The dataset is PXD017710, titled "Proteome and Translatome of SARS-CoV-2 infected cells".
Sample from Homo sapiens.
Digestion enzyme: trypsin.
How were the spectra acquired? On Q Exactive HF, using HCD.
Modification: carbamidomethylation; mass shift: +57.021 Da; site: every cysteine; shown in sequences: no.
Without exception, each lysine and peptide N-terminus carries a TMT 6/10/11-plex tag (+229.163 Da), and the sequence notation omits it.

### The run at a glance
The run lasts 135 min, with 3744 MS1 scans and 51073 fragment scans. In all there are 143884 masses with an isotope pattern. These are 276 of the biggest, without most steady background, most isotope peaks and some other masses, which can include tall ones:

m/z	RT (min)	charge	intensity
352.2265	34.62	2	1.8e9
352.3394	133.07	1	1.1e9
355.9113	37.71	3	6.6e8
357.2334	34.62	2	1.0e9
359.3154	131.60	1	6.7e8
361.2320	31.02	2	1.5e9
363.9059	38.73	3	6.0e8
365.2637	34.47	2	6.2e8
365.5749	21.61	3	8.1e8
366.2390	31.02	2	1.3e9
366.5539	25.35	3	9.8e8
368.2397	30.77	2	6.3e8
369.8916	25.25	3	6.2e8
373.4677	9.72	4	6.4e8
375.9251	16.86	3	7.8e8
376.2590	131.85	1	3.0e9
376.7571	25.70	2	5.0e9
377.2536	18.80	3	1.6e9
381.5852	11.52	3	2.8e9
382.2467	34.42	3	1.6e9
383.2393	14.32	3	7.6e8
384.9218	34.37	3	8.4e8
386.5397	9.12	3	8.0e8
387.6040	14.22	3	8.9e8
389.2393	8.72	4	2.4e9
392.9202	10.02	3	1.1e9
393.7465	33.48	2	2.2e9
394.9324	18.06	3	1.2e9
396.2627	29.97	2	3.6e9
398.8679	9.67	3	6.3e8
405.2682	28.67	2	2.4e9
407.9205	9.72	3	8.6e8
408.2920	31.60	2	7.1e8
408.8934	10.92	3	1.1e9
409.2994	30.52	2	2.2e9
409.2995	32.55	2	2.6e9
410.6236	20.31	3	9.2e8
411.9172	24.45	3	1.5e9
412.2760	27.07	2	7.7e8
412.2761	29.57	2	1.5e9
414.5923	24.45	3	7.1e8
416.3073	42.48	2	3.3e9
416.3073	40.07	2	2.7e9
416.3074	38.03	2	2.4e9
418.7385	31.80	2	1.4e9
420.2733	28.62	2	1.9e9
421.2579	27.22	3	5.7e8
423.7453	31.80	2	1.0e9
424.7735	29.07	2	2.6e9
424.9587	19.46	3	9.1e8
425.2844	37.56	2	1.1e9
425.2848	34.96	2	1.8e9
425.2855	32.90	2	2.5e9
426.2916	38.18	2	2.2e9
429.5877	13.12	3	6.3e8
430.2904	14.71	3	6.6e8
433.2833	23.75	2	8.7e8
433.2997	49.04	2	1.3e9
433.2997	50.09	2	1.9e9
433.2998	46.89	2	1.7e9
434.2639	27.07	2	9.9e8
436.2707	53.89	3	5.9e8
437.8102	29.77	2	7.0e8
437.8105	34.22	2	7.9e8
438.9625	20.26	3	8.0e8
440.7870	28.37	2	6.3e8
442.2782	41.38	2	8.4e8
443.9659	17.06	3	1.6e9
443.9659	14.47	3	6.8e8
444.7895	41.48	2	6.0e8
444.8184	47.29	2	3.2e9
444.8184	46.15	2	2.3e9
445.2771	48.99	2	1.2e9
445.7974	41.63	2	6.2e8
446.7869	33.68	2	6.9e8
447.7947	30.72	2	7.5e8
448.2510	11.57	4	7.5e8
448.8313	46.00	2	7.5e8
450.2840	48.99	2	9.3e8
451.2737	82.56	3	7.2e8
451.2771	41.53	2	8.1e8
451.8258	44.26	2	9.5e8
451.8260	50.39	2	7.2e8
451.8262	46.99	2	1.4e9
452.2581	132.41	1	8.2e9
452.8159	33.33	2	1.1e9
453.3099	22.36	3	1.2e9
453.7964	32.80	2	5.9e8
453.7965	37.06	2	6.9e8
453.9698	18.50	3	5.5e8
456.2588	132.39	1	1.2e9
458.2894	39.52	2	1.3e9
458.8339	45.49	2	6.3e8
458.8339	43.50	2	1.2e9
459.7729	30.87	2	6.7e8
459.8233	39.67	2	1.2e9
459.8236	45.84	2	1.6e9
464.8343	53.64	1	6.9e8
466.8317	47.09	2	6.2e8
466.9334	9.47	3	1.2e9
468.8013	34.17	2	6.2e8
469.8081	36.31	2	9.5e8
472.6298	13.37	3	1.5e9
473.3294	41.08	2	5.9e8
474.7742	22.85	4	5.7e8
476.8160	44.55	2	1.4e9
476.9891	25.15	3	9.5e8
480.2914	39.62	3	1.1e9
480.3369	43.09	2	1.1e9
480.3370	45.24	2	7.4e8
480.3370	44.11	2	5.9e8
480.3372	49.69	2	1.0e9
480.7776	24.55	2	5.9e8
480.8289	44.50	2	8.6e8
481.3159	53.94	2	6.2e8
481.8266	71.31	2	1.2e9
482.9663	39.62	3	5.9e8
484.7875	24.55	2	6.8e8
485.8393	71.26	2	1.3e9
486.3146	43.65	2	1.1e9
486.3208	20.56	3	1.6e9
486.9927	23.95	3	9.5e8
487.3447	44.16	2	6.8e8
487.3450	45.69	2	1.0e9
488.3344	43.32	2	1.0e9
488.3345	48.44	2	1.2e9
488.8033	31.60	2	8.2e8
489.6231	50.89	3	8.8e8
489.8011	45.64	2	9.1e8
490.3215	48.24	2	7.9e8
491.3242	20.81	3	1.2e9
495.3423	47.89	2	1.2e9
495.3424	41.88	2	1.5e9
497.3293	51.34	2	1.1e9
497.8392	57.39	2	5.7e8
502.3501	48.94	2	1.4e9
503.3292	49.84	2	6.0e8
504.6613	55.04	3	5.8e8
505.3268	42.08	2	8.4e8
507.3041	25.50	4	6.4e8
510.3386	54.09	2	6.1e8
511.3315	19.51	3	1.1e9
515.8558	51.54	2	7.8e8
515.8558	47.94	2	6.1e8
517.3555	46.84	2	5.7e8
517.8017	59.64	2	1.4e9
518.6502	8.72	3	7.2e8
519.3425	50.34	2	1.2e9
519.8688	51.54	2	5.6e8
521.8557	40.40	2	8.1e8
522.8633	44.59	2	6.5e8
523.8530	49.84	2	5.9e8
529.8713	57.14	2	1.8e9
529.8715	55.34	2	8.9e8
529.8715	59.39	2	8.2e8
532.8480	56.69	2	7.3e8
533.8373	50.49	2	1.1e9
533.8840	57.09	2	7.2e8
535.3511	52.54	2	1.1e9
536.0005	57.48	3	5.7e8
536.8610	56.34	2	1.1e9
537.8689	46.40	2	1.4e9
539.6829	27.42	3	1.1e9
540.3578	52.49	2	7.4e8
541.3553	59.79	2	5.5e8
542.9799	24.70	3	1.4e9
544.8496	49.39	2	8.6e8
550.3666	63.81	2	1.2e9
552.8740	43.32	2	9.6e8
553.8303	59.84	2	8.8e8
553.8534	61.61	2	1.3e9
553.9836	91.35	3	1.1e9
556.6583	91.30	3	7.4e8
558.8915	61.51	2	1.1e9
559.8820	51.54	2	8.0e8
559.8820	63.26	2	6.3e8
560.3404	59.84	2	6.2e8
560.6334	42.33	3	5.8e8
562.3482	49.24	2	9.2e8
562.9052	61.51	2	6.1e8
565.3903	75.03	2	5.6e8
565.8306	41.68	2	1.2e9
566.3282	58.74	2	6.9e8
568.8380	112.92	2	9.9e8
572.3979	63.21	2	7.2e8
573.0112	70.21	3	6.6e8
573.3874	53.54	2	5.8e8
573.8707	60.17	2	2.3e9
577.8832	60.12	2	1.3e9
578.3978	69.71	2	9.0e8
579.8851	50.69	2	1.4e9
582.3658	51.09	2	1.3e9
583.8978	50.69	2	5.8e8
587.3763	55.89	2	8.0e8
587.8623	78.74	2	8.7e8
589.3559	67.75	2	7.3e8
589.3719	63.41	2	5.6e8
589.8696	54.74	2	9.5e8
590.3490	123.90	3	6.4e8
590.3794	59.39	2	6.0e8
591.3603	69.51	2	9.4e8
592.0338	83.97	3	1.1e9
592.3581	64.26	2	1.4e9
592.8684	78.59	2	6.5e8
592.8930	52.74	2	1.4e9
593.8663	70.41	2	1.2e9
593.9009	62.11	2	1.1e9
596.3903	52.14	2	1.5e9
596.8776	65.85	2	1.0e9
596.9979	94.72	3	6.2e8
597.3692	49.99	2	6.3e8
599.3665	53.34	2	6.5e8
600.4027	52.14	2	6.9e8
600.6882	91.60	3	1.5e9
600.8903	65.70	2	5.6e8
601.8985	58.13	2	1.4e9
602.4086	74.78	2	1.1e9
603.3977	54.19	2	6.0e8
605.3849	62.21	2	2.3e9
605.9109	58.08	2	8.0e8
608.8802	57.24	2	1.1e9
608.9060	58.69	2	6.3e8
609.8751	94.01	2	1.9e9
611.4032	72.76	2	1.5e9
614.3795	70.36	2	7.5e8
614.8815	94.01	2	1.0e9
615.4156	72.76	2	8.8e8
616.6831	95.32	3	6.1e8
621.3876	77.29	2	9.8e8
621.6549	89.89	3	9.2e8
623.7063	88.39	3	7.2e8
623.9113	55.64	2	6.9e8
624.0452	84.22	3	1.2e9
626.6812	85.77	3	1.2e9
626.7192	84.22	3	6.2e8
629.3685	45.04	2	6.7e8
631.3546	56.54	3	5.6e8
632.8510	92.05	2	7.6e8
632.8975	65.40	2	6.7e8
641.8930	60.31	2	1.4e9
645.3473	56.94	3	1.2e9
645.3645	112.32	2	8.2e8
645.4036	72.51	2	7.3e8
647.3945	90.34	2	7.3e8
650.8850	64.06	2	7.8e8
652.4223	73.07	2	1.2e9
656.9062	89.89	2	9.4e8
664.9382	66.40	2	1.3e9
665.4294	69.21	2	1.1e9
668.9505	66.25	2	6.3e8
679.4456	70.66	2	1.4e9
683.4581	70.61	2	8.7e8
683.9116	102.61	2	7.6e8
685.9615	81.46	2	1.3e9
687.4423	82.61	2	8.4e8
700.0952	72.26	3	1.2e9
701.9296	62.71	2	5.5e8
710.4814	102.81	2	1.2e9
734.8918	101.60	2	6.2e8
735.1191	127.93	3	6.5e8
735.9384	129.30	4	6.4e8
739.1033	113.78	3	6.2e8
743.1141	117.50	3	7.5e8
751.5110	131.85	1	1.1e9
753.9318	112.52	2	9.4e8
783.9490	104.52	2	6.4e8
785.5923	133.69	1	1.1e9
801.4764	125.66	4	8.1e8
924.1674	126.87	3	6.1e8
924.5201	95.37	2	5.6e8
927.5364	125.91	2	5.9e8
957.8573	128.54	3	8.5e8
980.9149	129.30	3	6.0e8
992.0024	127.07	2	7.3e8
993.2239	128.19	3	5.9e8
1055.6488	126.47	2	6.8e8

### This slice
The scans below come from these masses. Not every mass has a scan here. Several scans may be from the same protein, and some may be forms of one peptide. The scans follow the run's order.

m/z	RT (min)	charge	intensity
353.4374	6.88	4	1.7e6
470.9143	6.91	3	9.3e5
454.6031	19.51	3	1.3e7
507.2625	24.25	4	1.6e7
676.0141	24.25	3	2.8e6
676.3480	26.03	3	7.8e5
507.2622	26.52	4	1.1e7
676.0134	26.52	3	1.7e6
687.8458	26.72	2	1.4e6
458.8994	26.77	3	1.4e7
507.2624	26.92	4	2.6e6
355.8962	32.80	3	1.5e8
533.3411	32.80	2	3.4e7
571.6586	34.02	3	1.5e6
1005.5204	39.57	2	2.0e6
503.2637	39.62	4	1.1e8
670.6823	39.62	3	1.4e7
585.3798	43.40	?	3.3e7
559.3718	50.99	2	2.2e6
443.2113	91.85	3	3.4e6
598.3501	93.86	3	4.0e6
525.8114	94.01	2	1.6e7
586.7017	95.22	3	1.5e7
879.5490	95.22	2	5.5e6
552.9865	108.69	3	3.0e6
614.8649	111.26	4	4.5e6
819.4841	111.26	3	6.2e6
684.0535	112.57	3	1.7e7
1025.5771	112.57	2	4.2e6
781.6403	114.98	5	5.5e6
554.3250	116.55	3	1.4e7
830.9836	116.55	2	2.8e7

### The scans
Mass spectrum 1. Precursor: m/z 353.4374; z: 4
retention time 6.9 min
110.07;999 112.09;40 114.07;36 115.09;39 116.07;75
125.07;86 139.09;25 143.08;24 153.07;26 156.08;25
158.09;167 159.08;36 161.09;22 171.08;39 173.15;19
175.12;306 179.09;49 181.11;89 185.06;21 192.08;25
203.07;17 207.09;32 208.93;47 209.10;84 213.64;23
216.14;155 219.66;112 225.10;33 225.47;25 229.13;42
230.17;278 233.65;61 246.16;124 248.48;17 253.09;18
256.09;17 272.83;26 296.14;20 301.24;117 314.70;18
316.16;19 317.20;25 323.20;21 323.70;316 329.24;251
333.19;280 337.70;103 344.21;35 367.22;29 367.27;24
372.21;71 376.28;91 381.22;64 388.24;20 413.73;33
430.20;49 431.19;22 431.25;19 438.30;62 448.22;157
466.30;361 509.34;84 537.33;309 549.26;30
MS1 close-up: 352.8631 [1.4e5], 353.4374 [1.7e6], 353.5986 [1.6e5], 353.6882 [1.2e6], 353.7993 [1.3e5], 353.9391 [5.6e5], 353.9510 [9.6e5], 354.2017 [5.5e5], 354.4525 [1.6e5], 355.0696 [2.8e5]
Assignments:
- 175.12: y1 +R
- 246.16: y2 +A
- 333.19: y3 +S
- 448.22: y4 +D
- 549.26: y5 +T
- 329.24: b1 +V
- 466.30: b2 +H
- 233.65: b2 2+
- 537.33: b3 +A
- 337.70: b4 2+ +H
- 225.47: b4 3+
- 381.22: b5 2+ +S
- 158.09: y1-NH3
- 229.13: y2-NH3
- 316.16: y3-NH3
- 430.20: y4-H2O
- 431.19: y4-NH3
- 372.21: b5-H2O 2+
- 301.24: a1
- 438.30: a2
- 509.34: a3
- 159.08: int SA
- 181.11: int HA-CO
- 185.06: int DS-H2O
- 203.07: int DS
- 207.09: int HS-H2O
- 209.10: int HA
- 225.10: int HS
- 296.14: int AHS
- 110.07: imm. H
- 112.09: imm. R-NH3
- 230.17: tag ion
Best candidate: VHAHSTTDSAR (near certain, 99%)

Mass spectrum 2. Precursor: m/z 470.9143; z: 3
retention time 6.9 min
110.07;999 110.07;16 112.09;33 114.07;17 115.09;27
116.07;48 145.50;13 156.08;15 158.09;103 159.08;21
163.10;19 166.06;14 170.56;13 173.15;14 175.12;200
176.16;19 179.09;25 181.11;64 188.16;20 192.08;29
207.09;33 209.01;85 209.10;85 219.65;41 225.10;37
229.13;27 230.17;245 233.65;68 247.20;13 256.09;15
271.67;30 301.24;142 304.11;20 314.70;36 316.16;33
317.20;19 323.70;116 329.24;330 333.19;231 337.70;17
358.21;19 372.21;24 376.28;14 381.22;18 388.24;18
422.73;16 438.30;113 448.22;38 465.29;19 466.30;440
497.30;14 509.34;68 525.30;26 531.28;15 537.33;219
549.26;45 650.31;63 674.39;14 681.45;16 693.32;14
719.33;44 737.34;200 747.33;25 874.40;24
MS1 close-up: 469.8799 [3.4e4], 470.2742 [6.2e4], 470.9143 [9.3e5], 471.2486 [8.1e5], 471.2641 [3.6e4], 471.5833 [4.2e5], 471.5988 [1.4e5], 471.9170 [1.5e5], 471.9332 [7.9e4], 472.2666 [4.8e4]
The same neutral mass as scan 1, at another charge and at about the same time. Recurring here: that scan's b2 2+, b3, b4 2+, b5 2+, y1, y3, y4 and y5.
Assignments:
- 175.12: y1 +R
- 333.19: y3 +SA
- 448.22: y4 +D
- 549.26: y5 +T
- 650.31: y6 +T
- 737.34: y7 +S
- 874.40: y8 +H
- 329.24: b1 +V
- 466.30: b2 +H
- 233.65: b2 2+
- 537.33: b3 +A
- 674.39: b4 +H
- 337.70: b4 2+
- 381.22: b5 2+ +S
- 158.09: y1-NH3
- 229.13: y2-NH3
- 316.16: y3-NH3
- 719.33: y7-H2O
- 372.21: b5-H2O 2+
- 422.73: b6-H2O 2+
- 301.24: a1
- 438.30: a2
- 509.34: a3
- 159.08: int SA
- 181.11: int HA-CO
- 207.09: int HS-H2O
- 209.10: int HA
- 225.10: int HS
- 304.11: int TDS
- 110.07: imm. H
- 112.09: imm. R-NH3
- 230.17: tag ion
Best candidate: VHAHSTTDSAR (near certain, 99%)

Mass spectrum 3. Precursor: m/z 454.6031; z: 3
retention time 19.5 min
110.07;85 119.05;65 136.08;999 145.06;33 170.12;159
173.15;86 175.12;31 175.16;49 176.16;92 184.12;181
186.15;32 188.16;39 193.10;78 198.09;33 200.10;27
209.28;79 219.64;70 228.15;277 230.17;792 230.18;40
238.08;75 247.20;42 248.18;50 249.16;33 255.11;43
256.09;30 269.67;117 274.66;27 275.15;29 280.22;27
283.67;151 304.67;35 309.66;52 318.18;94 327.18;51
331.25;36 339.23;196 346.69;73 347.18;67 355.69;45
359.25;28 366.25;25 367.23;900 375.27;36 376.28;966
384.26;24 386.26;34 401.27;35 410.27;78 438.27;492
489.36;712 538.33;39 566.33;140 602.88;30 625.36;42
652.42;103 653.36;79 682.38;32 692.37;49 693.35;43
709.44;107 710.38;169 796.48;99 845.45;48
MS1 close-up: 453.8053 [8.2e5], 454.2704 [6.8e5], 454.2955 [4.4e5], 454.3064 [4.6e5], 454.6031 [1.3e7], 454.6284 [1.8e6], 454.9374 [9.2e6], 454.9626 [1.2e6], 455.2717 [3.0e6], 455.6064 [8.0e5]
Assignments:
- 376.28: y1 +K
- 489.36: y2 +L
- 652.42: y3 +Y
- 709.44: y4 +G
- 796.48: y5 +S
- 367.23: b1 +H
- 184.12: b1 2+
- 438.27: b2 +A
- 219.64: b2 2+
- 566.33: b3 +Q
- 283.67: b3 2+
- 653.36: b4 +S
- 327.18: b4 2+
- 710.38: b5 +G
- 355.69: b5 2+
- 359.25: y1-NH3
- 274.66: b3-H2O 2+
- 275.15: b3-NH3 2+
- 318.18: b4-H2O 2+
- 692.37: b5-H2O
- 693.35: b5-NH3
- 346.69: b5-H2O 2+
- 347.18: b5-NH3 2+
- 339.23: a1
- 410.27: a2
- 538.33: a3
- 625.36: a4
- 682.38: a5
- 145.06: int SG
- 200.10: int AQ
- 110.07: imm. H
- 136.08: imm. Y
- 230.17: tag ion
Best candidate: HAQSGYLK (near certain, 99%)

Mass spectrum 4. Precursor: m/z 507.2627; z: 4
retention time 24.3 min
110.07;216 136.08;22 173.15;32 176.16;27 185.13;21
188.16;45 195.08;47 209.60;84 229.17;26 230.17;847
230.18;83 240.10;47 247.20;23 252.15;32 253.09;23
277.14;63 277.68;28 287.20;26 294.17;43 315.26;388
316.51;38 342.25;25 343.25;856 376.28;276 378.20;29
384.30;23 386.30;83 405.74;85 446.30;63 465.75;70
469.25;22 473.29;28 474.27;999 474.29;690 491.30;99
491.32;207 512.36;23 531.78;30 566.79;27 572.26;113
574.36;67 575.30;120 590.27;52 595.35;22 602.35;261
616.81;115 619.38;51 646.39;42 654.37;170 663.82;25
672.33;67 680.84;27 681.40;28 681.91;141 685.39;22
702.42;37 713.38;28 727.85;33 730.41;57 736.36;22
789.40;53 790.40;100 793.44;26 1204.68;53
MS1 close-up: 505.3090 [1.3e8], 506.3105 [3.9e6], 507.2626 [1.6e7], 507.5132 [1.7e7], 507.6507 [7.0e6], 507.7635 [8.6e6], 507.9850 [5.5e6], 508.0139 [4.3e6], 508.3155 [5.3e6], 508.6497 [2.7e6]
Assignments:
- 376.28: y1 +K
- 491.30: y2 +D
- 654.37: y3 +Y
- 405.74: y4 2+ +R
- 474.27: y5 2+ +H
- 316.51: y5 3+
- 531.78: y6 2+ +D
- 575.30: y7 2+ +S
- 343.25: b1 +I
- 474.29: b2 +M
- 602.35: b3 +Q
- 730.41: b4 +Q
- 473.29: y2-H2O
- 793.44: y4-NH3
- 465.75: y5-NH3 2+
- 713.38: b4-NH3
- 315.26: a1
- 446.30: a2
- 574.36: a3
- 702.42: a4
- 253.09: int DH
- 294.17: int HR
- 572.26: int DHRY
- 110.07: imm. H
- 136.08: imm. Y
- 230.17: tag ion
Best candidate: IMQQM[+15.9949]SDHRYDK (near certain, 99%)

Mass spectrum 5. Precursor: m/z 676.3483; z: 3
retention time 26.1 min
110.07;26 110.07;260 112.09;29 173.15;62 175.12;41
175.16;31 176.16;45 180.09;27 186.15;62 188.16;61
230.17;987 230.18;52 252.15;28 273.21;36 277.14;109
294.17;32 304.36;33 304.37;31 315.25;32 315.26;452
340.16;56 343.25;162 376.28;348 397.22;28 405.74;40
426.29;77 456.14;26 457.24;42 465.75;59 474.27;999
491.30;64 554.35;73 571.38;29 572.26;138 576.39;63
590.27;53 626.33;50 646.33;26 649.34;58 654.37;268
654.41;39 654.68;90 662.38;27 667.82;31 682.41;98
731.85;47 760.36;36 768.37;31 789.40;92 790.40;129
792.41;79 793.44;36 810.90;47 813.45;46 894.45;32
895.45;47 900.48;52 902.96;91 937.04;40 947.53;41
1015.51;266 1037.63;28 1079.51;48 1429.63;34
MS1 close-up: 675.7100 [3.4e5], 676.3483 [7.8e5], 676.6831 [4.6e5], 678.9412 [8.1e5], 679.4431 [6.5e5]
Assignments:
- 376.28: y1 +K
- 491.30: y2 +D
- 654.37: y3 +Y
- 405.74: y4 2+ +R
- 947.53: y5 +H
- 474.27: y5 2+
- 343.25: b1 +I
- 1079.51: b7
- 768.37: b10 2+ +HRY
- 793.44: y4-NH3
- 397.22: y4-NH3 2+
- 465.75: y5-NH3 2+
- 760.36: y10-NH3 2+
- 426.29: b2-CH4SO
- 554.35: b3-CH4SO
- 682.41: b4-CH4SO
- 813.45: b5-CH4SO
- 900.48: b6-CH4SO
- 1015.51: b7-CH4SO
- 315.26: a1
- 654.68: p-CH4SO 3+
- 294.17: int HR
- 572.26: int DHRY
- 110.07: imm. H
- 112.09: imm. R-NH3
- 230.17: tag ion
Best candidate: IM[+15.9949]QQMSDHRYDK with an M+1 precursor (toss-up, 60%); or IMQQM[+15.9949]SDHRYDK with an M+1 precursor (toss-up, 40%)
The fragments leave the site open.

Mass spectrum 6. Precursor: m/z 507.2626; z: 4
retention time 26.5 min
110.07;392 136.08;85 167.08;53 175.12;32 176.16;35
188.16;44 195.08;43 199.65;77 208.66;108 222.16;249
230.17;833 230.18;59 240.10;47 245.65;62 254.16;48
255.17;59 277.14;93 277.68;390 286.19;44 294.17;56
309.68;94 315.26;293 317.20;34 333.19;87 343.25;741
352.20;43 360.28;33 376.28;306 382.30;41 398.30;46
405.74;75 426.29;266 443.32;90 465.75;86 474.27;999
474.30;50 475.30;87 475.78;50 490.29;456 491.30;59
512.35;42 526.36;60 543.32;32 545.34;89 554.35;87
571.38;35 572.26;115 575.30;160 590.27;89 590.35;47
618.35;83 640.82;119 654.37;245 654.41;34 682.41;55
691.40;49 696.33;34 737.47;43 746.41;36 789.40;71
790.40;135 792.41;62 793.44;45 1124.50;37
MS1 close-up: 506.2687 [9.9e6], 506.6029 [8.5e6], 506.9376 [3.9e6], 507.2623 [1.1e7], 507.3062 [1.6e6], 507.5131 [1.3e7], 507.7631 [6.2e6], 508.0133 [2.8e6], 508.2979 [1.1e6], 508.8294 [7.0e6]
Same precursor as scan 4, but 2 min later. A modification may sit on another residue here, which would move the fragments between the two sites. Recurring here: scan 4's b1, y1, y2, y3, y4 2+, y5 2+ and y7 2+.
Assignments:
- 376.28: y1 +K
- 491.30: y2 +D
- 654.37: y3 +Y
- 405.74: y4 2+ +R
- 474.27: y5 2+ +H
- 575.30: y7 2+ +SD
- 640.82: y8 2+ +M
- 343.25: b1 +I
- 490.29: b2 +M[+15.9949]
- 618.35: b3 +Q
- 746.41: b4 +Q
- 793.44: y4-NH3
- 465.75: y5-NH3 2+
- 696.33: y9-NH3 2+
- 426.29: b2-CH4SO
- 554.35: b3-CH4SO
- 682.41: b4-CH4SO
- 315.26: a1
- 590.35: a3
- 294.17: int HR
- 572.26: int DHRY
- 110.07: imm. H
- 136.08: imm. Y
- 230.17: tag ion
Best candidate: IM[+15.9949]QQMSDHRYDK (near certain, 99%)

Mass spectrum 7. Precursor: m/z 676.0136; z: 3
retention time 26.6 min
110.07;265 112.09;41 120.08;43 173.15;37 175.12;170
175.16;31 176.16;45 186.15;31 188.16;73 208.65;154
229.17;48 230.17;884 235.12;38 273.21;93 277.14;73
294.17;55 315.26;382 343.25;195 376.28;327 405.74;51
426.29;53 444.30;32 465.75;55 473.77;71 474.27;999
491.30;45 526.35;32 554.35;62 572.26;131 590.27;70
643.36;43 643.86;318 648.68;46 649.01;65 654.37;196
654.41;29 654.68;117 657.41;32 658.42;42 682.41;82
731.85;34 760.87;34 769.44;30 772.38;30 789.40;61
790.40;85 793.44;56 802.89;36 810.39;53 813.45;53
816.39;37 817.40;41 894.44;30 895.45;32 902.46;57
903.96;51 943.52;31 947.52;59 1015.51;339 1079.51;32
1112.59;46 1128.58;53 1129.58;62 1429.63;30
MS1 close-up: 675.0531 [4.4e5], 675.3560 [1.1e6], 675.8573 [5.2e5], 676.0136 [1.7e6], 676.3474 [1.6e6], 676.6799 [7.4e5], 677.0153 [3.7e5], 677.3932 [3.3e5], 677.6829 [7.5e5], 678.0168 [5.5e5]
The same neutral mass as scan 6, in a different charge state and at about the same time. Shared peaks include scan 6's b1, y1, y2, y3, y4 2+ and y5 2+.
Assignments:
- 376.28: y1 +K
- 491.30: y2 +D
- 654.37: y3 +Y
- 405.74: y4 2+ +R
- 947.52: y5 +H
- 474.27: y5 2+
- 343.25: b1 +I
- 1079.51: b7
- 793.44: y4-NH3
- 465.75: y5-NH3 2+
- 426.29: b2-CH4SO
- 554.35: b3-CH4SO
- 682.41: b4-CH4SO
- 813.45: b5-CH4SO
- 1015.51: b7-CH4SO
- 315.26: a1
- 654.68: p-CH4SO 3+
- 572.26: int DHRY
- 110.07: imm. H
- 112.09: imm. R-NH3
- 230.17: tag ion
Best candidate: IM[+15.9949]QQMSDHRYDK (toss-up, 60%); or IMQQM[+15.9949]SDHRYDK (toss-up, 40%)
The fragments leave the site open.

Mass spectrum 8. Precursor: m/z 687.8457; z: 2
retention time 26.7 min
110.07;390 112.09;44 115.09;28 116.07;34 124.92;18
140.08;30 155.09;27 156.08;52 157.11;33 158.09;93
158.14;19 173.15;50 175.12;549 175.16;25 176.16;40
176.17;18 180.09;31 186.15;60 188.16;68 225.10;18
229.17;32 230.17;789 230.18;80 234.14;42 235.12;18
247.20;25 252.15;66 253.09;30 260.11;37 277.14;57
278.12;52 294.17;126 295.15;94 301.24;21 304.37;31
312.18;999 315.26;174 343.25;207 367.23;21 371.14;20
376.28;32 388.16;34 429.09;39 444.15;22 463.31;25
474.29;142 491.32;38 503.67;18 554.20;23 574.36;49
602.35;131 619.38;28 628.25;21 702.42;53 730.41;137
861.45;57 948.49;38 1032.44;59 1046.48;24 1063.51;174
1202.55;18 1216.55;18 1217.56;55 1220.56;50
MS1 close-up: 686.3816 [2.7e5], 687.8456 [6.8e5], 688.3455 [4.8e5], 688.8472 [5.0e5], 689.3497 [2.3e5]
Relative to scan 4, this peptide measures about 651.34 Da lighter. The peaks in common include that scan's b1, b2, b3 and b4.
Assignments:
- 175.12: y1 +R
- 312.18: y2 +H
- 1032.44: y8
- 343.25: b1 +I
- 474.29: b2 +M
- 602.35: b3 +Q
- 730.41: b4 +Q
- 861.45: b5 +M
- 948.49: b6 +S
- 1063.51: b7 +D
- 157.11: y1-H2O
- 158.09: y1-NH3
- 294.17: y2-H2O
- 295.15: y2-NH3
- 628.25: y5-NH3
- 1046.48: b7-NH3
- 315.26: a1
- 574.36: a3
- 702.42: a4
- 225.10: int DH-CO
- 253.09: int DH
- 260.11: int MQ
- 388.16: int MQQ
- 110.07: imm. H
- 112.09: imm. R-NH3
- 230.17: tag ion
Best candidate: IMQQMSDHR (near certain, 99%)

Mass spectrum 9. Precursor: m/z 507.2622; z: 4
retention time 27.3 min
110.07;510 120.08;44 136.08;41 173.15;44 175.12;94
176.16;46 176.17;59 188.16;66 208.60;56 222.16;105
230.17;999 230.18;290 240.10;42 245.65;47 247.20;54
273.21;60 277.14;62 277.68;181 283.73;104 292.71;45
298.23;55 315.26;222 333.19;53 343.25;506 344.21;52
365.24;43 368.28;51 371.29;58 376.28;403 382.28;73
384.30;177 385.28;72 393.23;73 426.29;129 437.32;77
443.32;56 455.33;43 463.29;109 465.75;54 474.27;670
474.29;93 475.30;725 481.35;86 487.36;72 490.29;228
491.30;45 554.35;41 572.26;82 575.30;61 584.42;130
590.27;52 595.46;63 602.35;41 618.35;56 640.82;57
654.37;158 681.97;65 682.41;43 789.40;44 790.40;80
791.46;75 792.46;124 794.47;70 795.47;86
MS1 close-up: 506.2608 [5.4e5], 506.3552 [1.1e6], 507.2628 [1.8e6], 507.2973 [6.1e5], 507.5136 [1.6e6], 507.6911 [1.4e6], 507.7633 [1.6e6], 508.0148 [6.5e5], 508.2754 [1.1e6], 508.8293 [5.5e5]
Same precursor as scan 6. Shared peaks include that scan's b2, b3, y1, y2, y3, y5 2+, y7 2+ and y8 2+.
Assignments:
- 376.28: y1 +K
- 491.30: y2 +D
- 654.37: y3 +Y
- 474.27: y5 2+ +HR
- 575.30: y7 2+ +SD
- 640.82: y8 2+ +M
- 343.25: b1 +I
- 490.29: b2 +M[+15.9949]
- 618.35: b3 +Q
- 792.46: y4-H2O
- 465.75: y5-NH3 2+
- 426.29: b2-CH4SO
- 554.35: b3-CH4SO
- 682.41: b4-CH4SO
- 315.26: a1
- 572.26: int DHRY
- 110.07: imm. H
- 136.08: imm. Y
- 230.17: tag ion
Best candidate: IM[+15.9949]QQMSDHRYDK (very likely, 95%)

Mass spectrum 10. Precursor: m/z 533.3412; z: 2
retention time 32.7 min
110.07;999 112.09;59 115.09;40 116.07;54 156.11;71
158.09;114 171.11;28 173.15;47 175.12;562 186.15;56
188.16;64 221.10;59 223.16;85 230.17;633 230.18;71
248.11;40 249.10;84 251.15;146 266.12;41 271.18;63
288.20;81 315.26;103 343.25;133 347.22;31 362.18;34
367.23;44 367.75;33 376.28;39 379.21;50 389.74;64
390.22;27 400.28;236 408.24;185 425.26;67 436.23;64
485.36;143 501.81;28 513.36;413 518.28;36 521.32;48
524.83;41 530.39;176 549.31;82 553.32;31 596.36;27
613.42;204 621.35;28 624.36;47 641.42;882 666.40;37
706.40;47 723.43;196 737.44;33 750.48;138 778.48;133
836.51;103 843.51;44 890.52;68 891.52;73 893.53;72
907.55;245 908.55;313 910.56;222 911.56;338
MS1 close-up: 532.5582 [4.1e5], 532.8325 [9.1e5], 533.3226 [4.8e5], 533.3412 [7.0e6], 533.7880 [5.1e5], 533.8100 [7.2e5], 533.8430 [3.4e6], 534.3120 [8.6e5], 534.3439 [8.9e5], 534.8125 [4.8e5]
Assignments:
- 175.12: y1 +R
- 288.20: y2 +L
- 425.26: y3 +H
- 553.32: y4 +Q
- 666.40: y5 +L
- 723.43: y6 +G
- 343.25: b1 +L
- 400.28: b2 +G
- 513.36: b3 +L
- 641.42: b4 +Q
- 778.48: b5 +H
- 389.74: b5 2+
- 158.09: y1-NH3
- 271.18: y2-NH3
- 408.24: y3-NH3
- 706.40: y6-NH3
- 315.26: a1
- 485.36: a3
- 613.42: a4
- 750.48: a5
- 524.83: p-NH3 2+
- 171.11: int GL
- 223.16: int HL-CO
- 251.15: int HL
- 266.12: int QH
- 379.21: int LQH
- 436.23: int GLQH
- 110.07: imm. H
- 112.09: imm. R-NH3
- 230.17: tag ion
Best candidate: LGLQHLR (near certain, 99%)

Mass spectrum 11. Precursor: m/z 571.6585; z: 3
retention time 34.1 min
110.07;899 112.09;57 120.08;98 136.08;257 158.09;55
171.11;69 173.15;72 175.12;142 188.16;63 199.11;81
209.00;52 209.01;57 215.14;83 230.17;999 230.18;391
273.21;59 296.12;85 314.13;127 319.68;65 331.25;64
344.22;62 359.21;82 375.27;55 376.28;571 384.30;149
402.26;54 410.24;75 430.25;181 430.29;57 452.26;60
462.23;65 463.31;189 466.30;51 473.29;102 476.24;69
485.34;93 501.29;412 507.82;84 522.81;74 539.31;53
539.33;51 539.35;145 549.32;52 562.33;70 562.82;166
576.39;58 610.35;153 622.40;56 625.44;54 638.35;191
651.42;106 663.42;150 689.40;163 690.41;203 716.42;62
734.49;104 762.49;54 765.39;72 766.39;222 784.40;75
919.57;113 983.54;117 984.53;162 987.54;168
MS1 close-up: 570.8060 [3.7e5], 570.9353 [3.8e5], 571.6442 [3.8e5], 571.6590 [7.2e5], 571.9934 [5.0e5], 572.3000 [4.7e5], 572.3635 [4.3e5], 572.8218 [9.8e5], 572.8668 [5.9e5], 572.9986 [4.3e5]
Assignments:
- 376.28: y1 +K
- 463.31: y2 +S
- 576.39: y3 +I
- 663.42: y4 +S
- 762.49: y5 +V
- 359.21: b1 +E
- 430.25: b2 +A
- 501.29: b3 +A
- 638.35: b4 +H
- 319.68: b4 2+
- 476.24: b7 2+ +PTD
- 402.26: a2
- 473.29: a3
- 610.35: a4
- 296.12: int PTD-H2O
- 314.13: int PTD
- 110.07: imm. H
- 230.17: tag ion
Best candidate: EAAHPTDVSISK (near certain, 99%)

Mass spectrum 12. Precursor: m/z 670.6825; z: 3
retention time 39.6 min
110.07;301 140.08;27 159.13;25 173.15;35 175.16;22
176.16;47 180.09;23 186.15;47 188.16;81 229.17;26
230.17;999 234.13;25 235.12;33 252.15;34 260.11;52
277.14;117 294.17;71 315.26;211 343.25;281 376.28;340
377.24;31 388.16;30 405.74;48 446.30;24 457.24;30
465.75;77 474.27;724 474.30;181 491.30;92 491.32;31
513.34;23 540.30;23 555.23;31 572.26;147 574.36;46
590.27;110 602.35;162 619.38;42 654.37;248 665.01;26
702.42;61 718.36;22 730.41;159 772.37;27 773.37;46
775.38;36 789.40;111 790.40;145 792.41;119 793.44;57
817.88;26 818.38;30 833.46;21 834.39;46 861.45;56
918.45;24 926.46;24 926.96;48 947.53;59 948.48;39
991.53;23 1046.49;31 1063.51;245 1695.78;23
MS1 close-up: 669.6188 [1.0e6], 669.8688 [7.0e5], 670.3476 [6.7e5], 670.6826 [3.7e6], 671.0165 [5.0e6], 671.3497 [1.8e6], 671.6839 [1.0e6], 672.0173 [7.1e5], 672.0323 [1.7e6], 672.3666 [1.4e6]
Relative to scan 9, the neutral mass is about 15.99 Da lighter. Recurring here: scan 9's b1, y1, y2, y3 and y5 2+. Shifted by that mass: that scan's b2 to 474.30, b3 to 602.35.
Assignments:
- 376.28: y1 +K
- 491.30: y2 +D
- 654.37: y3 +Y
- 405.74: y4 2+ +R
- 947.53: y5 +H
- 474.27: y5 2+
- 834.39: y11 2+
- 343.25: b1 +I
- 474.30: b2 +M
- 602.35: b3 +Q
- 730.41: b4 +Q
- 861.45: b5 +M
- 948.48: b6 +S
- 1063.51: b7 +D
- 817.88: b11 2+
- 793.44: y4-NH3
- 465.75: y5-NH3 2+
- 1046.49: b7-NH3
- 315.26: a1
- 446.30: a2
- 574.36: a3
- 702.42: a4
- 833.46: a5
- 665.01: p-NH3 3+
- 260.11: int MQ
- 294.17: int HR
- 388.16: int MQQ
- 572.26: int DHRY
- 110.07: imm. H
- 230.17: tag ion
- 818.38: b11 2+ isotope
Best candidate: IMQQMSDHRYDK (near certain, 99%)

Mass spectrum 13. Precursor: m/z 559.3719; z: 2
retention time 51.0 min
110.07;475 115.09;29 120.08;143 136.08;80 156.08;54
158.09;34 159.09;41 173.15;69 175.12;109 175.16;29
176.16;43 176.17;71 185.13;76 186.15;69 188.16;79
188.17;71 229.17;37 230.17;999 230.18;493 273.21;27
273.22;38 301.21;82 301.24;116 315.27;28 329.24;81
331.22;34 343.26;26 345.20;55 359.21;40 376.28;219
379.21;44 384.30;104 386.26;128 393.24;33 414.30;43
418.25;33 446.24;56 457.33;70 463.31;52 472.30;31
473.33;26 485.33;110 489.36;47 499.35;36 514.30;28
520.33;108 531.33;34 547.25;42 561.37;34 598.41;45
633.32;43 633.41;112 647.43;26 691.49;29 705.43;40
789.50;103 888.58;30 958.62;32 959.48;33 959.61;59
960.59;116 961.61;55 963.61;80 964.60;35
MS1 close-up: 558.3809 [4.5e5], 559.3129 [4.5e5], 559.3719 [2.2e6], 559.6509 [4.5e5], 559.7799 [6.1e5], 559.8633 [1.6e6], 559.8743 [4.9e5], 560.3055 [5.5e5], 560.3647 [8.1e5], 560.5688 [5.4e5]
Assignments:
- 376.28: y1 +K
- 463.31: y2 +S
- 520.33: y3 +G
- 633.41: y4 +L
- 789.50: y6 +GV
- 329.24: b1 +V
- 386.26: b2 +G
- 485.33: b3 +V
- 598.41: b4 +L
- 301.24: a1
- 457.33: a3
- 230.17: tag ion
Best candidate: VGVLGSK (near certain, 99%)

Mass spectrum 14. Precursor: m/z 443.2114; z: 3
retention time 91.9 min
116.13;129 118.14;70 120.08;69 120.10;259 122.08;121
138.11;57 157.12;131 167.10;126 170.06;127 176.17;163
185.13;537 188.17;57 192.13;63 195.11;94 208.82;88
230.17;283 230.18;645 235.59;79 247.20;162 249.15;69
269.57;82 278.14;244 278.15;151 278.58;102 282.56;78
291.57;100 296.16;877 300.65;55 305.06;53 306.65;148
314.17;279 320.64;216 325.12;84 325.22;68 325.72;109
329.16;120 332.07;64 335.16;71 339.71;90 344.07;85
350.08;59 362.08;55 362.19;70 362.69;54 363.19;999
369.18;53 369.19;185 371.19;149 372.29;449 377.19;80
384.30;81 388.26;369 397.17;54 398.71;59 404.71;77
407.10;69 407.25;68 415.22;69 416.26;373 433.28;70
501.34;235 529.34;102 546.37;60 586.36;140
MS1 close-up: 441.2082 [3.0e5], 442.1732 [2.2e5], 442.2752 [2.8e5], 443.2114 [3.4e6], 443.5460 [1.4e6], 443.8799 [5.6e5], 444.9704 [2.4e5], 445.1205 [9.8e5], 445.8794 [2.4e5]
Assignments: no ion series assigned
Best candidate: no reliable match

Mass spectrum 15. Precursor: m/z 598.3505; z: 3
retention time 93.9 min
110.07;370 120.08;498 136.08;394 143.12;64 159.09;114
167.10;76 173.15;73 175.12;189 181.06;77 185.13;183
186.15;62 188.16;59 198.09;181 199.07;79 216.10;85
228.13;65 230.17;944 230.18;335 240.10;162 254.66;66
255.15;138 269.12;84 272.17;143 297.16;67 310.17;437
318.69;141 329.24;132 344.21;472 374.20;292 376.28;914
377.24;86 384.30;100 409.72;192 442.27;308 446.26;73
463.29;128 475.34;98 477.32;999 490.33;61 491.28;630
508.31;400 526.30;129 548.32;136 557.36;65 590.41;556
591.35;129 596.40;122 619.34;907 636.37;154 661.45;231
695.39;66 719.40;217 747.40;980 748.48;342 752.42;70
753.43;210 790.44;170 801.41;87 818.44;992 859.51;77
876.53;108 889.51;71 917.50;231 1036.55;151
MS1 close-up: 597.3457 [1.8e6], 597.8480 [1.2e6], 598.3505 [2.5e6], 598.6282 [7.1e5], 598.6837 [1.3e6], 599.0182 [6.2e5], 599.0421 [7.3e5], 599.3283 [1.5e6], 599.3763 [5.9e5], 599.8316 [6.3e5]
Assignments:
- 376.28: y1 +K
- 477.32: y2 +T
- 590.41: y3 +L
- 661.45: y4 +A
- 748.48: y5 +S
- 876.53: y6 +Q
- 344.21: b1 +N
- 491.28: b2 +F
- 619.34: b3 +Q
- 747.40: b4 +Q
- 818.44: b5 +A
- 917.50: b6 +V
- 859.51: y6-NH3
- 801.41: b5-NH3
- 463.29: a2
- 591.35: a3
- 719.40: a4
- 790.44: a5
- 889.51: a6
- 185.13: int AL
- 198.09: int QS-H2O
- 216.10: int QS
- 228.13: int VQ
- 120.08: imm. F
- 230.17: tag ion
Best candidate: NFQQAVQSALTK (near certain, 99%)

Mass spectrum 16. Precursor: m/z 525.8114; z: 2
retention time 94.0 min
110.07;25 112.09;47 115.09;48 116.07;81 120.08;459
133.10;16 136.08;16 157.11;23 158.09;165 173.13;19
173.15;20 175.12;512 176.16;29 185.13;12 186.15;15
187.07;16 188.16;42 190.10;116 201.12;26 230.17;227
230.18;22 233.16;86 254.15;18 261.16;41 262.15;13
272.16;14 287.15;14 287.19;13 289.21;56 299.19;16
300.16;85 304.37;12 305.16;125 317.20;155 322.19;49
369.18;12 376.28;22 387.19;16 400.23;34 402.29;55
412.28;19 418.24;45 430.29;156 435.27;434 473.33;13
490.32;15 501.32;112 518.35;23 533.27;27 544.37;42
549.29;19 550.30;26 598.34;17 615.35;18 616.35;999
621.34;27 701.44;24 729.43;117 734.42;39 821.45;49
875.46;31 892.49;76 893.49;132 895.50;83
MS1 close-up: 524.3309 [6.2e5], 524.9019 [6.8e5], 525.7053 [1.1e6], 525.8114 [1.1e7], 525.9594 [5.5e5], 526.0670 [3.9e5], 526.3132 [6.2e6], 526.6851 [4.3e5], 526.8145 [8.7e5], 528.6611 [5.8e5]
Assignments:
- 175.12: y1 +R
- 322.19: y2 +F
- 435.27: y3 +L
- 550.30: y4 +D
- 621.34: y5 +A
- 734.42: y6 +L
- 317.20: b1 +S
- 430.29: b2 +L
- 501.32: b3 +A
- 616.35: b4 +D
- 729.43: b5 +L
- 157.11: y1-H2O
- 158.09: y1-NH3
- 305.16: y2-NH3
- 418.24: y3-NH3
- 533.27: y4-NH3
- 412.28: b2-H2O
- 598.34: b4-H2O
- 289.21: a1
- 402.29: a2
- 473.33: a3
- 701.44: a5
- 185.13: int LA
- 187.07: int AD
- 233.16: int LF-CO
- 261.16: int LF
- 300.16: int LAD
- 112.09: imm. R-NH3
- 120.08: imm. F
- 230.17: tag ion
Best candidate: SLADLFR (near certain, 99%)

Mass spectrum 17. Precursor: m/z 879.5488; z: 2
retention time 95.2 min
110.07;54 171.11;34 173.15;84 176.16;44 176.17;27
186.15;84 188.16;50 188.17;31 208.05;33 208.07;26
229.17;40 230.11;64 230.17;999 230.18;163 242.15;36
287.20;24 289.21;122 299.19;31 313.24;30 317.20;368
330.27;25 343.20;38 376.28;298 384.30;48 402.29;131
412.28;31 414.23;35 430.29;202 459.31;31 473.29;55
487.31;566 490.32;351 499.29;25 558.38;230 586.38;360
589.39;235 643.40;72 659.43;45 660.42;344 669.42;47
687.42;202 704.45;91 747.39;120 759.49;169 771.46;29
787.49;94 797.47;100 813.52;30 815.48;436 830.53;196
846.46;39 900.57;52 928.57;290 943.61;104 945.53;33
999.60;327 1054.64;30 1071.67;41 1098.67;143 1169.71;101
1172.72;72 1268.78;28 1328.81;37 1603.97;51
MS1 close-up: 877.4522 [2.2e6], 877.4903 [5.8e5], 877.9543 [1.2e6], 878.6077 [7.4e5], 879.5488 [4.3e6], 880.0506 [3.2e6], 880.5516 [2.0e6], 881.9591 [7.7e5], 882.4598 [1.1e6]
Assignments:
- 376.28: y1 +K
- 490.32: y2 +N
- 589.39: y3 +V
- 660.42: y4 +A
- 759.49: y5 +V
- 830.53: y6 +A
- 943.61: y7 +L
- 1071.67: y8 +Q
- 1172.72: y9 +T
- 1328.81: y11 +GV
- 317.20: b1 +S
- 430.29: b2 +L
- 487.31: b3 +G
- 586.38: b4 +V
- 687.42: b5 +T
- 815.48: b6 +Q
- 928.57: b7 +L
- 999.60: b8 +A
- 1098.67: b9 +V
- 1169.71: b10 +A
- 1268.78: b11 +V
- 473.29: y2-NH3
- 643.40: y4-NH3
- 1054.64: y8-NH3
- 412.28: b2-H2O
- 669.42: b5-H2O
- 797.47: b6-H2O
- 289.21: a1
- 402.29: a2
- 459.31: a3
- 558.38: a4
- 659.43: a5
- 787.49: a6
- 900.57: a7
- 171.11: int LG
- 230.11: int TQ
- 242.15: int QL
- 343.20: int TQL
- 414.23: int TQLA
- 230.17: tag ion
Best candidate: SLGVTQLAVAVNK (near certain, 99%)

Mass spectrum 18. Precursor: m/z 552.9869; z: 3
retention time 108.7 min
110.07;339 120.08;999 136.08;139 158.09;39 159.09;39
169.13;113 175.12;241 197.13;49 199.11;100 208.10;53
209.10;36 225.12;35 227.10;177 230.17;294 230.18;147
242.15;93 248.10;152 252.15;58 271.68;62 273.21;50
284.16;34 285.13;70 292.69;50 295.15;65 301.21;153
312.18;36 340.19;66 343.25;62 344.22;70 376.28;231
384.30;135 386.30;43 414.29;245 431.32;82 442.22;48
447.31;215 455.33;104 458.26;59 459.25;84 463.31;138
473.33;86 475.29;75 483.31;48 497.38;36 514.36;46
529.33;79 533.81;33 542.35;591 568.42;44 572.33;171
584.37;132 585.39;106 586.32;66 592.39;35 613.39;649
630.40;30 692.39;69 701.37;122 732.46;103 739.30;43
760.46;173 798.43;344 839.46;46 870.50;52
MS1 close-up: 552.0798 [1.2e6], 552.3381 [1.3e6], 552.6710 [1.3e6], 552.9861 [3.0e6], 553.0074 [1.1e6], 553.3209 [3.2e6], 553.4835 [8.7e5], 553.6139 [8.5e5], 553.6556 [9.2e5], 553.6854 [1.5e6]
Assignments:
- 175.12: y1 +R
- 312.18: y2 +H
- 459.25: y3 +F
- 572.33: y4 +I
- 701.37: y5 +E
- 798.43: y6 +P
- 301.21: b1 +A
- 414.29: b2 +I
- 542.35: b3 +Q
- 613.39: b4 +A
- 760.46: b5 +F
- 158.09: y1-NH3
- 295.15: y2-NH3
- 442.22: y3-NH3
- 273.21: a1
- 386.30: a2
- 514.36: a3
- 585.39: a4
- 732.46: a5
- 169.13: int VP-CO
- 197.13: int VP
- 199.11: int PE-CO
- 227.10: int PE
- 242.15: int IQ
- 285.13: int FH
- 340.19: int PEI
- 110.07: imm. H
- 120.08: imm. F
- 230.17: tag ion
Best candidate: AIQAFVPEIFHR (near certain, 99%)

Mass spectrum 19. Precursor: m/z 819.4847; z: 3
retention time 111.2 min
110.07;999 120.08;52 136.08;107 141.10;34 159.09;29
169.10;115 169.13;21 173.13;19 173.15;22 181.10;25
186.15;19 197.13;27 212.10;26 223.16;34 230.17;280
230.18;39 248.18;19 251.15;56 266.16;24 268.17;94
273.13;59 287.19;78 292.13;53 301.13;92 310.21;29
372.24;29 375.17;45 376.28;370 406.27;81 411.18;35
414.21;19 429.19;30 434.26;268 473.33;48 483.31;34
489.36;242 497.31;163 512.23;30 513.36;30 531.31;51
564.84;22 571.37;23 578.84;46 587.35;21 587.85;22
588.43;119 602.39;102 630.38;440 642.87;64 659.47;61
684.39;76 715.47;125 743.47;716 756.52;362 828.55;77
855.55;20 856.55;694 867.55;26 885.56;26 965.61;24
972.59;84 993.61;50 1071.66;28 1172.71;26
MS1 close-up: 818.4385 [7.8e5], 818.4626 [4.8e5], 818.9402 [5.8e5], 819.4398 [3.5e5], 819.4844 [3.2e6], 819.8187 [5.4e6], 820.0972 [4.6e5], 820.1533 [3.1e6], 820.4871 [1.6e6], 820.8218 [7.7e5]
Assignments:
- 376.28: y1 +K
- 489.36: y2 +I
- 588.43: y3 +V
- 659.47: y4 +A
- 756.52: y5 +P
- 885.56: y6 +E
- 972.59: y7 +S
- 1071.66: y8 +V
- 1172.71: y9 +T
- 287.19: b1 +G
- 434.26: b2 +F
- 531.31: b3 +P
- 630.38: b4 +V
- 743.47: b5 +L
- 856.55: b6 +L
- 993.61: b7 +H
- 497.31: b7 2+
- 578.84: b8 2+ +Y
- 642.87: b9 2+ +Q
- 867.55: y6-H2O
- 684.39: b10-H2O 2+
- 406.27: a2
- 602.39: a4
- 715.47: a5
- 828.55: a6
- 965.61: a7
- 141.10: int PA-CO
- 169.10: int PA
- 169.13: int PV-CO
- 197.13: int PV
- 223.16: int LH-CO
- 251.15: int LH
- 268.17: int PAV
- 273.13: int HY-CO
- 292.13: int YQ
- 301.13: int HY
- 310.21: int PVL
- 414.21: int LHY
- 429.19: int HYQ
- 110.07: imm. H
- 120.08: imm. F
- 136.08: imm. Y
- 230.17: tag ion
Best candidate: GFPVLLHYQTVSEPAVIK (near certain, 99%)

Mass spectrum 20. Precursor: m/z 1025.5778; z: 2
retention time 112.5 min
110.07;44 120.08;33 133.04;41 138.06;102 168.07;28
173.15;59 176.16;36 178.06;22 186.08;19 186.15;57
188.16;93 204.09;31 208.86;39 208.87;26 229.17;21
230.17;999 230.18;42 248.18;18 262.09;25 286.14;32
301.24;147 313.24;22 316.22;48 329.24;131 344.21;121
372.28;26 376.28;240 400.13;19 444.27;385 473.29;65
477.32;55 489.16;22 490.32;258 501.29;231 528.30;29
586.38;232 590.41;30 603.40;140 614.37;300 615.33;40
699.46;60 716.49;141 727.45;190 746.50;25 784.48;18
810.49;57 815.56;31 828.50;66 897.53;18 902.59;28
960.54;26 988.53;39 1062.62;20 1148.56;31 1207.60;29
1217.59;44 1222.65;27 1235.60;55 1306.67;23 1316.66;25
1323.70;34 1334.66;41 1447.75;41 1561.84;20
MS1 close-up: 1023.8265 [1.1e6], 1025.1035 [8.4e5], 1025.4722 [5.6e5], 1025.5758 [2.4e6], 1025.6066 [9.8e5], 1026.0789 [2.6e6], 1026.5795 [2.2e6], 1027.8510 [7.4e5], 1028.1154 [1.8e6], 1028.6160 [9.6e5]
Assignments:
- 376.28: y1 +K
- 490.32: y2 +N
- 603.40: y3 +I
- 716.49: y4 +L
- 815.56: y5 +V
- 902.59: y6 +S
- 1062.62: y7 +C
- 1222.65: y8 +C
- 1323.70: y9 +T
- 329.24: b1 +V
- 444.27: b2 +D
- 501.29: b3 +G
- 614.37: b4 +L
- 727.45: b5 +L
- 828.50: b6 +T
- 988.53: b7 +C
- 1148.56: b8 +C
- 1235.60: b9 +S
- 1334.66: b10 +V
- 1447.75: b11 +L
- 586.38: y3-NH3
- 699.46: y4-NH3
- 1306.67: y9-NH3
- 810.49: b6-H2O
- 1217.59: b9-H2O
- 1316.66: b10-H2O
- 301.24: a1
- 473.29: a3
- 960.54: a7
- 1207.60: a9
- 262.09: int TC
- 286.14: int DGL
- 133.04: imm. C(cam)
- 230.17: tag ion
Best candidate: VDGLLTCCSVLINK (near certain, 99%)

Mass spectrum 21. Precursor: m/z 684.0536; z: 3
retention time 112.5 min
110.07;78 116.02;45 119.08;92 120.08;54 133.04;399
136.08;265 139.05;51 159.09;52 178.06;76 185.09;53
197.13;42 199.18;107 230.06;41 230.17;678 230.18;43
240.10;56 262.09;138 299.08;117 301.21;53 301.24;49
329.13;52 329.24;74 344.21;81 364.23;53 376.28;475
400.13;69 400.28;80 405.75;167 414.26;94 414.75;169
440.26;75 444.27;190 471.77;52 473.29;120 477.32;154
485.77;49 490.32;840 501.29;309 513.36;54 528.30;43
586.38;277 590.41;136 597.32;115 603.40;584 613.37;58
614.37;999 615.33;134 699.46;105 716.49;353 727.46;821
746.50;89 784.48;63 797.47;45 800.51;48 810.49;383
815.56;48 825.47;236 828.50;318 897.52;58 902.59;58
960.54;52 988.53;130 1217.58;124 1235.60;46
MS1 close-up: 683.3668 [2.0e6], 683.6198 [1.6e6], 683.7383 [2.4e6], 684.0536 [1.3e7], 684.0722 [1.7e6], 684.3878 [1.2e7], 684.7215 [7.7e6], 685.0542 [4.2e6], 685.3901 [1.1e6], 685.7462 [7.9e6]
Same neutral mass as scan 20, at another charge and at about the same time. Recurring here: scan 20's b7, b9, y1, y2, y3, y4, y5 and y6.
Assignments:
- 376.28: y1 +K
- 490.32: y2 +N
- 603.40: y3 +I
- 716.49: y4 +L
- 815.56: y5 +V
- 902.59: y6 +S
- 329.24: b1 +V
- 444.27: b2 +D
- 501.29: b3 +G
- 614.37: b4 +L
- 727.46: b5 +L
- 828.50: b6 +T
- 988.53: b7 +C
- 1235.60: b9 +CS
- 586.38: y3-NH3
- 699.46: y4-NH3
- 810.49: b6-H2O
- 1217.58: b9-H2O
- 301.24: a1
- 473.29: a3
- 800.51: a6
- 960.54: a7
- 262.09: int TC
- 133.04: imm. C(cam)
- 230.17: tag ion
Best candidate: VDGLLTCCSVLINK (near certain, 99%)

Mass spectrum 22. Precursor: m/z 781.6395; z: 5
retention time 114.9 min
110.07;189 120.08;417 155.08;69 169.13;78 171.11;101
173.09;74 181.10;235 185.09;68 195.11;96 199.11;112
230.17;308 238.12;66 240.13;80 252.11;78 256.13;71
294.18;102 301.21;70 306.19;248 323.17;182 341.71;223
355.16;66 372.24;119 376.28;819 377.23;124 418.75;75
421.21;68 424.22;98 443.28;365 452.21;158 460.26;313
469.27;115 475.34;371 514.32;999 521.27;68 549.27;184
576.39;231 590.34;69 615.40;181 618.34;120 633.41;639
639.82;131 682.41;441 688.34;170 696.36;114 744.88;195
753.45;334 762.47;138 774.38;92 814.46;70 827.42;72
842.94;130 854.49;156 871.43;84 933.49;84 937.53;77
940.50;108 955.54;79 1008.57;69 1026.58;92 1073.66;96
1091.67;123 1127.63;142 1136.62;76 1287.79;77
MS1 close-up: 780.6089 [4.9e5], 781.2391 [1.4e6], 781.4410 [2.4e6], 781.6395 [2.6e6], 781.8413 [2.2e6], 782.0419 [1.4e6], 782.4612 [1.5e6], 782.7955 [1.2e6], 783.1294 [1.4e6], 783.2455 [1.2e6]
Assignments:
- 376.28: y1 +K
- 475.34: y2 +V
- 576.39: y3 +T
- 633.41: y4 +G
- 1091.67: y8
- 1287.79: y10 +PV
- 301.21: b1 +A
- 372.24: b2 +A
- 443.28: b3 +A
- 514.32: b4 +A
- 682.41: b6 +PA
- 753.45: b7 +A
- 854.49: b8 +T
- 955.54: b9 +T
- 1026.58: b10 +A
- 1127.63: b11 +T
- 615.40: y4-H2O
- 762.47: y5-H2O
- 1073.66: y8-H2O
- 937.53: b9-H2O
- 1008.57: b10-H2O
- 155.08: int PG
- 171.11: int TP-CO
- 173.09: int AT
- 181.10: int TP-H2O
- 195.11: int PP
- 199.11: int TP
- 240.13: int AAP
- 252.11: int HN
- 294.18: int PVP
- 323.17: int PPQ
- 355.16: int PEGA
- 421.21: int PPPE
- 452.21: int PPEGA
- 549.27: int PPPEGA
- 618.34: int PGVHNL
- 110.07: imm. H
- 120.08: imm. F
- 230.17: tag ion
Best candidate: AAAAPAATTATPPPEGAPPQPGVHNLPVPTLFGTVK with an M+2 precursor (very likely, 90%)

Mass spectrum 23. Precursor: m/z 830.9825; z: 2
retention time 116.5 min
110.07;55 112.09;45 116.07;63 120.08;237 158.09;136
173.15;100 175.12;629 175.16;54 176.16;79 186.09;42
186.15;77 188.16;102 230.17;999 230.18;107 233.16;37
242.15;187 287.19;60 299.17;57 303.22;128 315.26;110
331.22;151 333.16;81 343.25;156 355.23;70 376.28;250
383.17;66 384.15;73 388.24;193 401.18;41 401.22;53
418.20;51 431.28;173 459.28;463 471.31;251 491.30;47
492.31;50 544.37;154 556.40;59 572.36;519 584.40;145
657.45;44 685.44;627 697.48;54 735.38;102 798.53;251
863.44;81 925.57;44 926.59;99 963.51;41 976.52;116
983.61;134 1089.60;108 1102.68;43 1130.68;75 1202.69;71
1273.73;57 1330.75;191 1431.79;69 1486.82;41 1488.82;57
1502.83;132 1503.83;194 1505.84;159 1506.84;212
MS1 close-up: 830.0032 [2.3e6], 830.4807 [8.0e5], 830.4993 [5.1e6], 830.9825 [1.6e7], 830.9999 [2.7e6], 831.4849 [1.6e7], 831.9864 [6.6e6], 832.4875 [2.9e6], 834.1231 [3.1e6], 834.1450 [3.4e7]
Assignments:
- 175.12: y1 +R
- 418.20: y3 +QD
- 735.38: y6 +GFI
- 863.44: y7 +Q
- 976.52: y8 +L
- 1089.60: y9 +L
- 1202.69: y10 +L
- 1273.73: y11 +A
- 1330.75: y12 +G
- 331.22: b1 +T
- 388.24: b2 +G
- 459.28: b3 +A
- 572.36: b4 +L
- 685.44: b5 +L
- 798.53: b6 +L
- 926.59: b7 +Q
- 983.61: b8 +G
- 1130.68: b9 +F
- 158.09: y1-NH3
- 401.18: y3-NH3
- 303.22: a1
- 431.28: a3
- 544.37: a4
- 657.45: a5
- 1102.68: a9
- 186.09: int QG
- 242.15: int LQ
- 299.17: int LQG
- 333.16: int QGF
- 355.23: int LLQ
- 112.09: imm. R-NH3
- 120.08: imm. F
- 230.17: tag ion
Best candidate: TGALLLQGFIQDR (near certain, 99%)
Another precursor seems to contribute: IQLINNMLDK, charge 2, m/z 830.50; its peaks: y1 376.28, b2 471.31, y2 491.30, b3 584.40, b4 697.48, b6 925.57, y6 963.51

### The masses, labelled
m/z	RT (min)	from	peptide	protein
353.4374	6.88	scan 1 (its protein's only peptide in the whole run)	VHAHSTTDSAR	GPR39 (rests on one peptide)
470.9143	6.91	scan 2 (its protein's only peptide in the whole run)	VHAHSTTDSAR	GPR39 (rests on one peptide)
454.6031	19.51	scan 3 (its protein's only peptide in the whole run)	HAQSGYLK	STX16 (rests on one peptide)
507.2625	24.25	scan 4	IMQQM[+15.9949]SDHRYDK	DDAH1
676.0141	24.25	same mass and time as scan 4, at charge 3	IMQQM[+15.9949]SDHRYDK	DDAH1
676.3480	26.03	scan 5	IM[+15.9949]QQMSDHRYDK with an M+1 precursor (site uncertain)	DDAH1
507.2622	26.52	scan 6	IM[+15.9949]QQMSDHRYDK	DDAH1
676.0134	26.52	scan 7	IM[+15.9949]QQMSDHRYDK (site uncertain)	DDAH1
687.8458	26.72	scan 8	IMQQMSDHR	DDAH1
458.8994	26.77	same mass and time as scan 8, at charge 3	IMQQMSDHR	DDAH1
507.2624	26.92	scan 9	IM[+15.9949]QQMSDHRYDK	DDAH1
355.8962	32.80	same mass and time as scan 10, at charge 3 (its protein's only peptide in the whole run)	LGLQHLR	ARF5 (rests on one peptide)
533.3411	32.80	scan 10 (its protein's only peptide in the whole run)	LGLQHLR	ARF5 (rests on one peptide)
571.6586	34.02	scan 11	EAAHPTDVSISK	TACC2
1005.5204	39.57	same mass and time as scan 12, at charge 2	IMQQMSDHRYDK	DDAH1
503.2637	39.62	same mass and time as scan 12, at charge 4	IMQQMSDHRYDK	DDAH1
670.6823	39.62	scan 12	IMQQMSDHRYDK	DDAH1
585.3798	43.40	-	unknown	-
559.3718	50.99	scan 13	VGVLGSK	DDAH1
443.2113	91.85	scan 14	unknown	-
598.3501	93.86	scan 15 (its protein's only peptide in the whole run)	NFQQAVQSALTK	TP53BP2 (rests on one peptide)
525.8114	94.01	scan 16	SLADLFR	TACC2
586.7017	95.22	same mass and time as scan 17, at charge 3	SLGVTQLAVAVNK	HBS1L
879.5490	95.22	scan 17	SLGVTQLAVAVNK	HBS1L
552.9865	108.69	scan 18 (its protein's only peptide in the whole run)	AIQAFVPEIFHR	TOP3A (rests on one peptide)
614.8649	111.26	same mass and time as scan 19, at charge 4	GFPVLLHYQTVSEPAVIK	HBS1L
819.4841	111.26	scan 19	GFPVLLHYQTVSEPAVIK	HBS1L
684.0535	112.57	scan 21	VDGLLTCCSVLINK	DDAH1
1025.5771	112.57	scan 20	VDGLLTCCSVLINK	DDAH1
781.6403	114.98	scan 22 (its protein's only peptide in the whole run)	AAAAPAATTATPPPEGAPPQPGVHNLPVPTLFGTVK with an M+2 precursor	ZC3H4 (rests on one peptide)
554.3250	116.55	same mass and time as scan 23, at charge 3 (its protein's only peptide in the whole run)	TGALLLQGFIQDR	BAX (rests on one peptide)
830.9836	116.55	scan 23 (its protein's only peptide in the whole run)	TGALLLQGFIQDR	BAX (rests on one peptide)

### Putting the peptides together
- Scans 4, 5, 6, 7, 8, 9, 12, 13, 20 and 21: 4 peptides of N(G),N(G)-dimethylarginine dimethylaminohydrolase 1 (DDAH1, O94760). These scans cover residues 51-57, 200-211 and 268-281 of its 285 residues.
- Scans 11 and 16: 2 peptides of Transforming acidic coiled-coil-containing protein 2 (TACC2, O95359). These scans cover residues 2711-2722 and 2831-2837 of its 2948 residues.
- Scans 17 and 19: 2 peptides of HBS1-like protein (HBS1L, Q9Y450). These scans cover residues 395-407 and 597-614 of its 684 residues.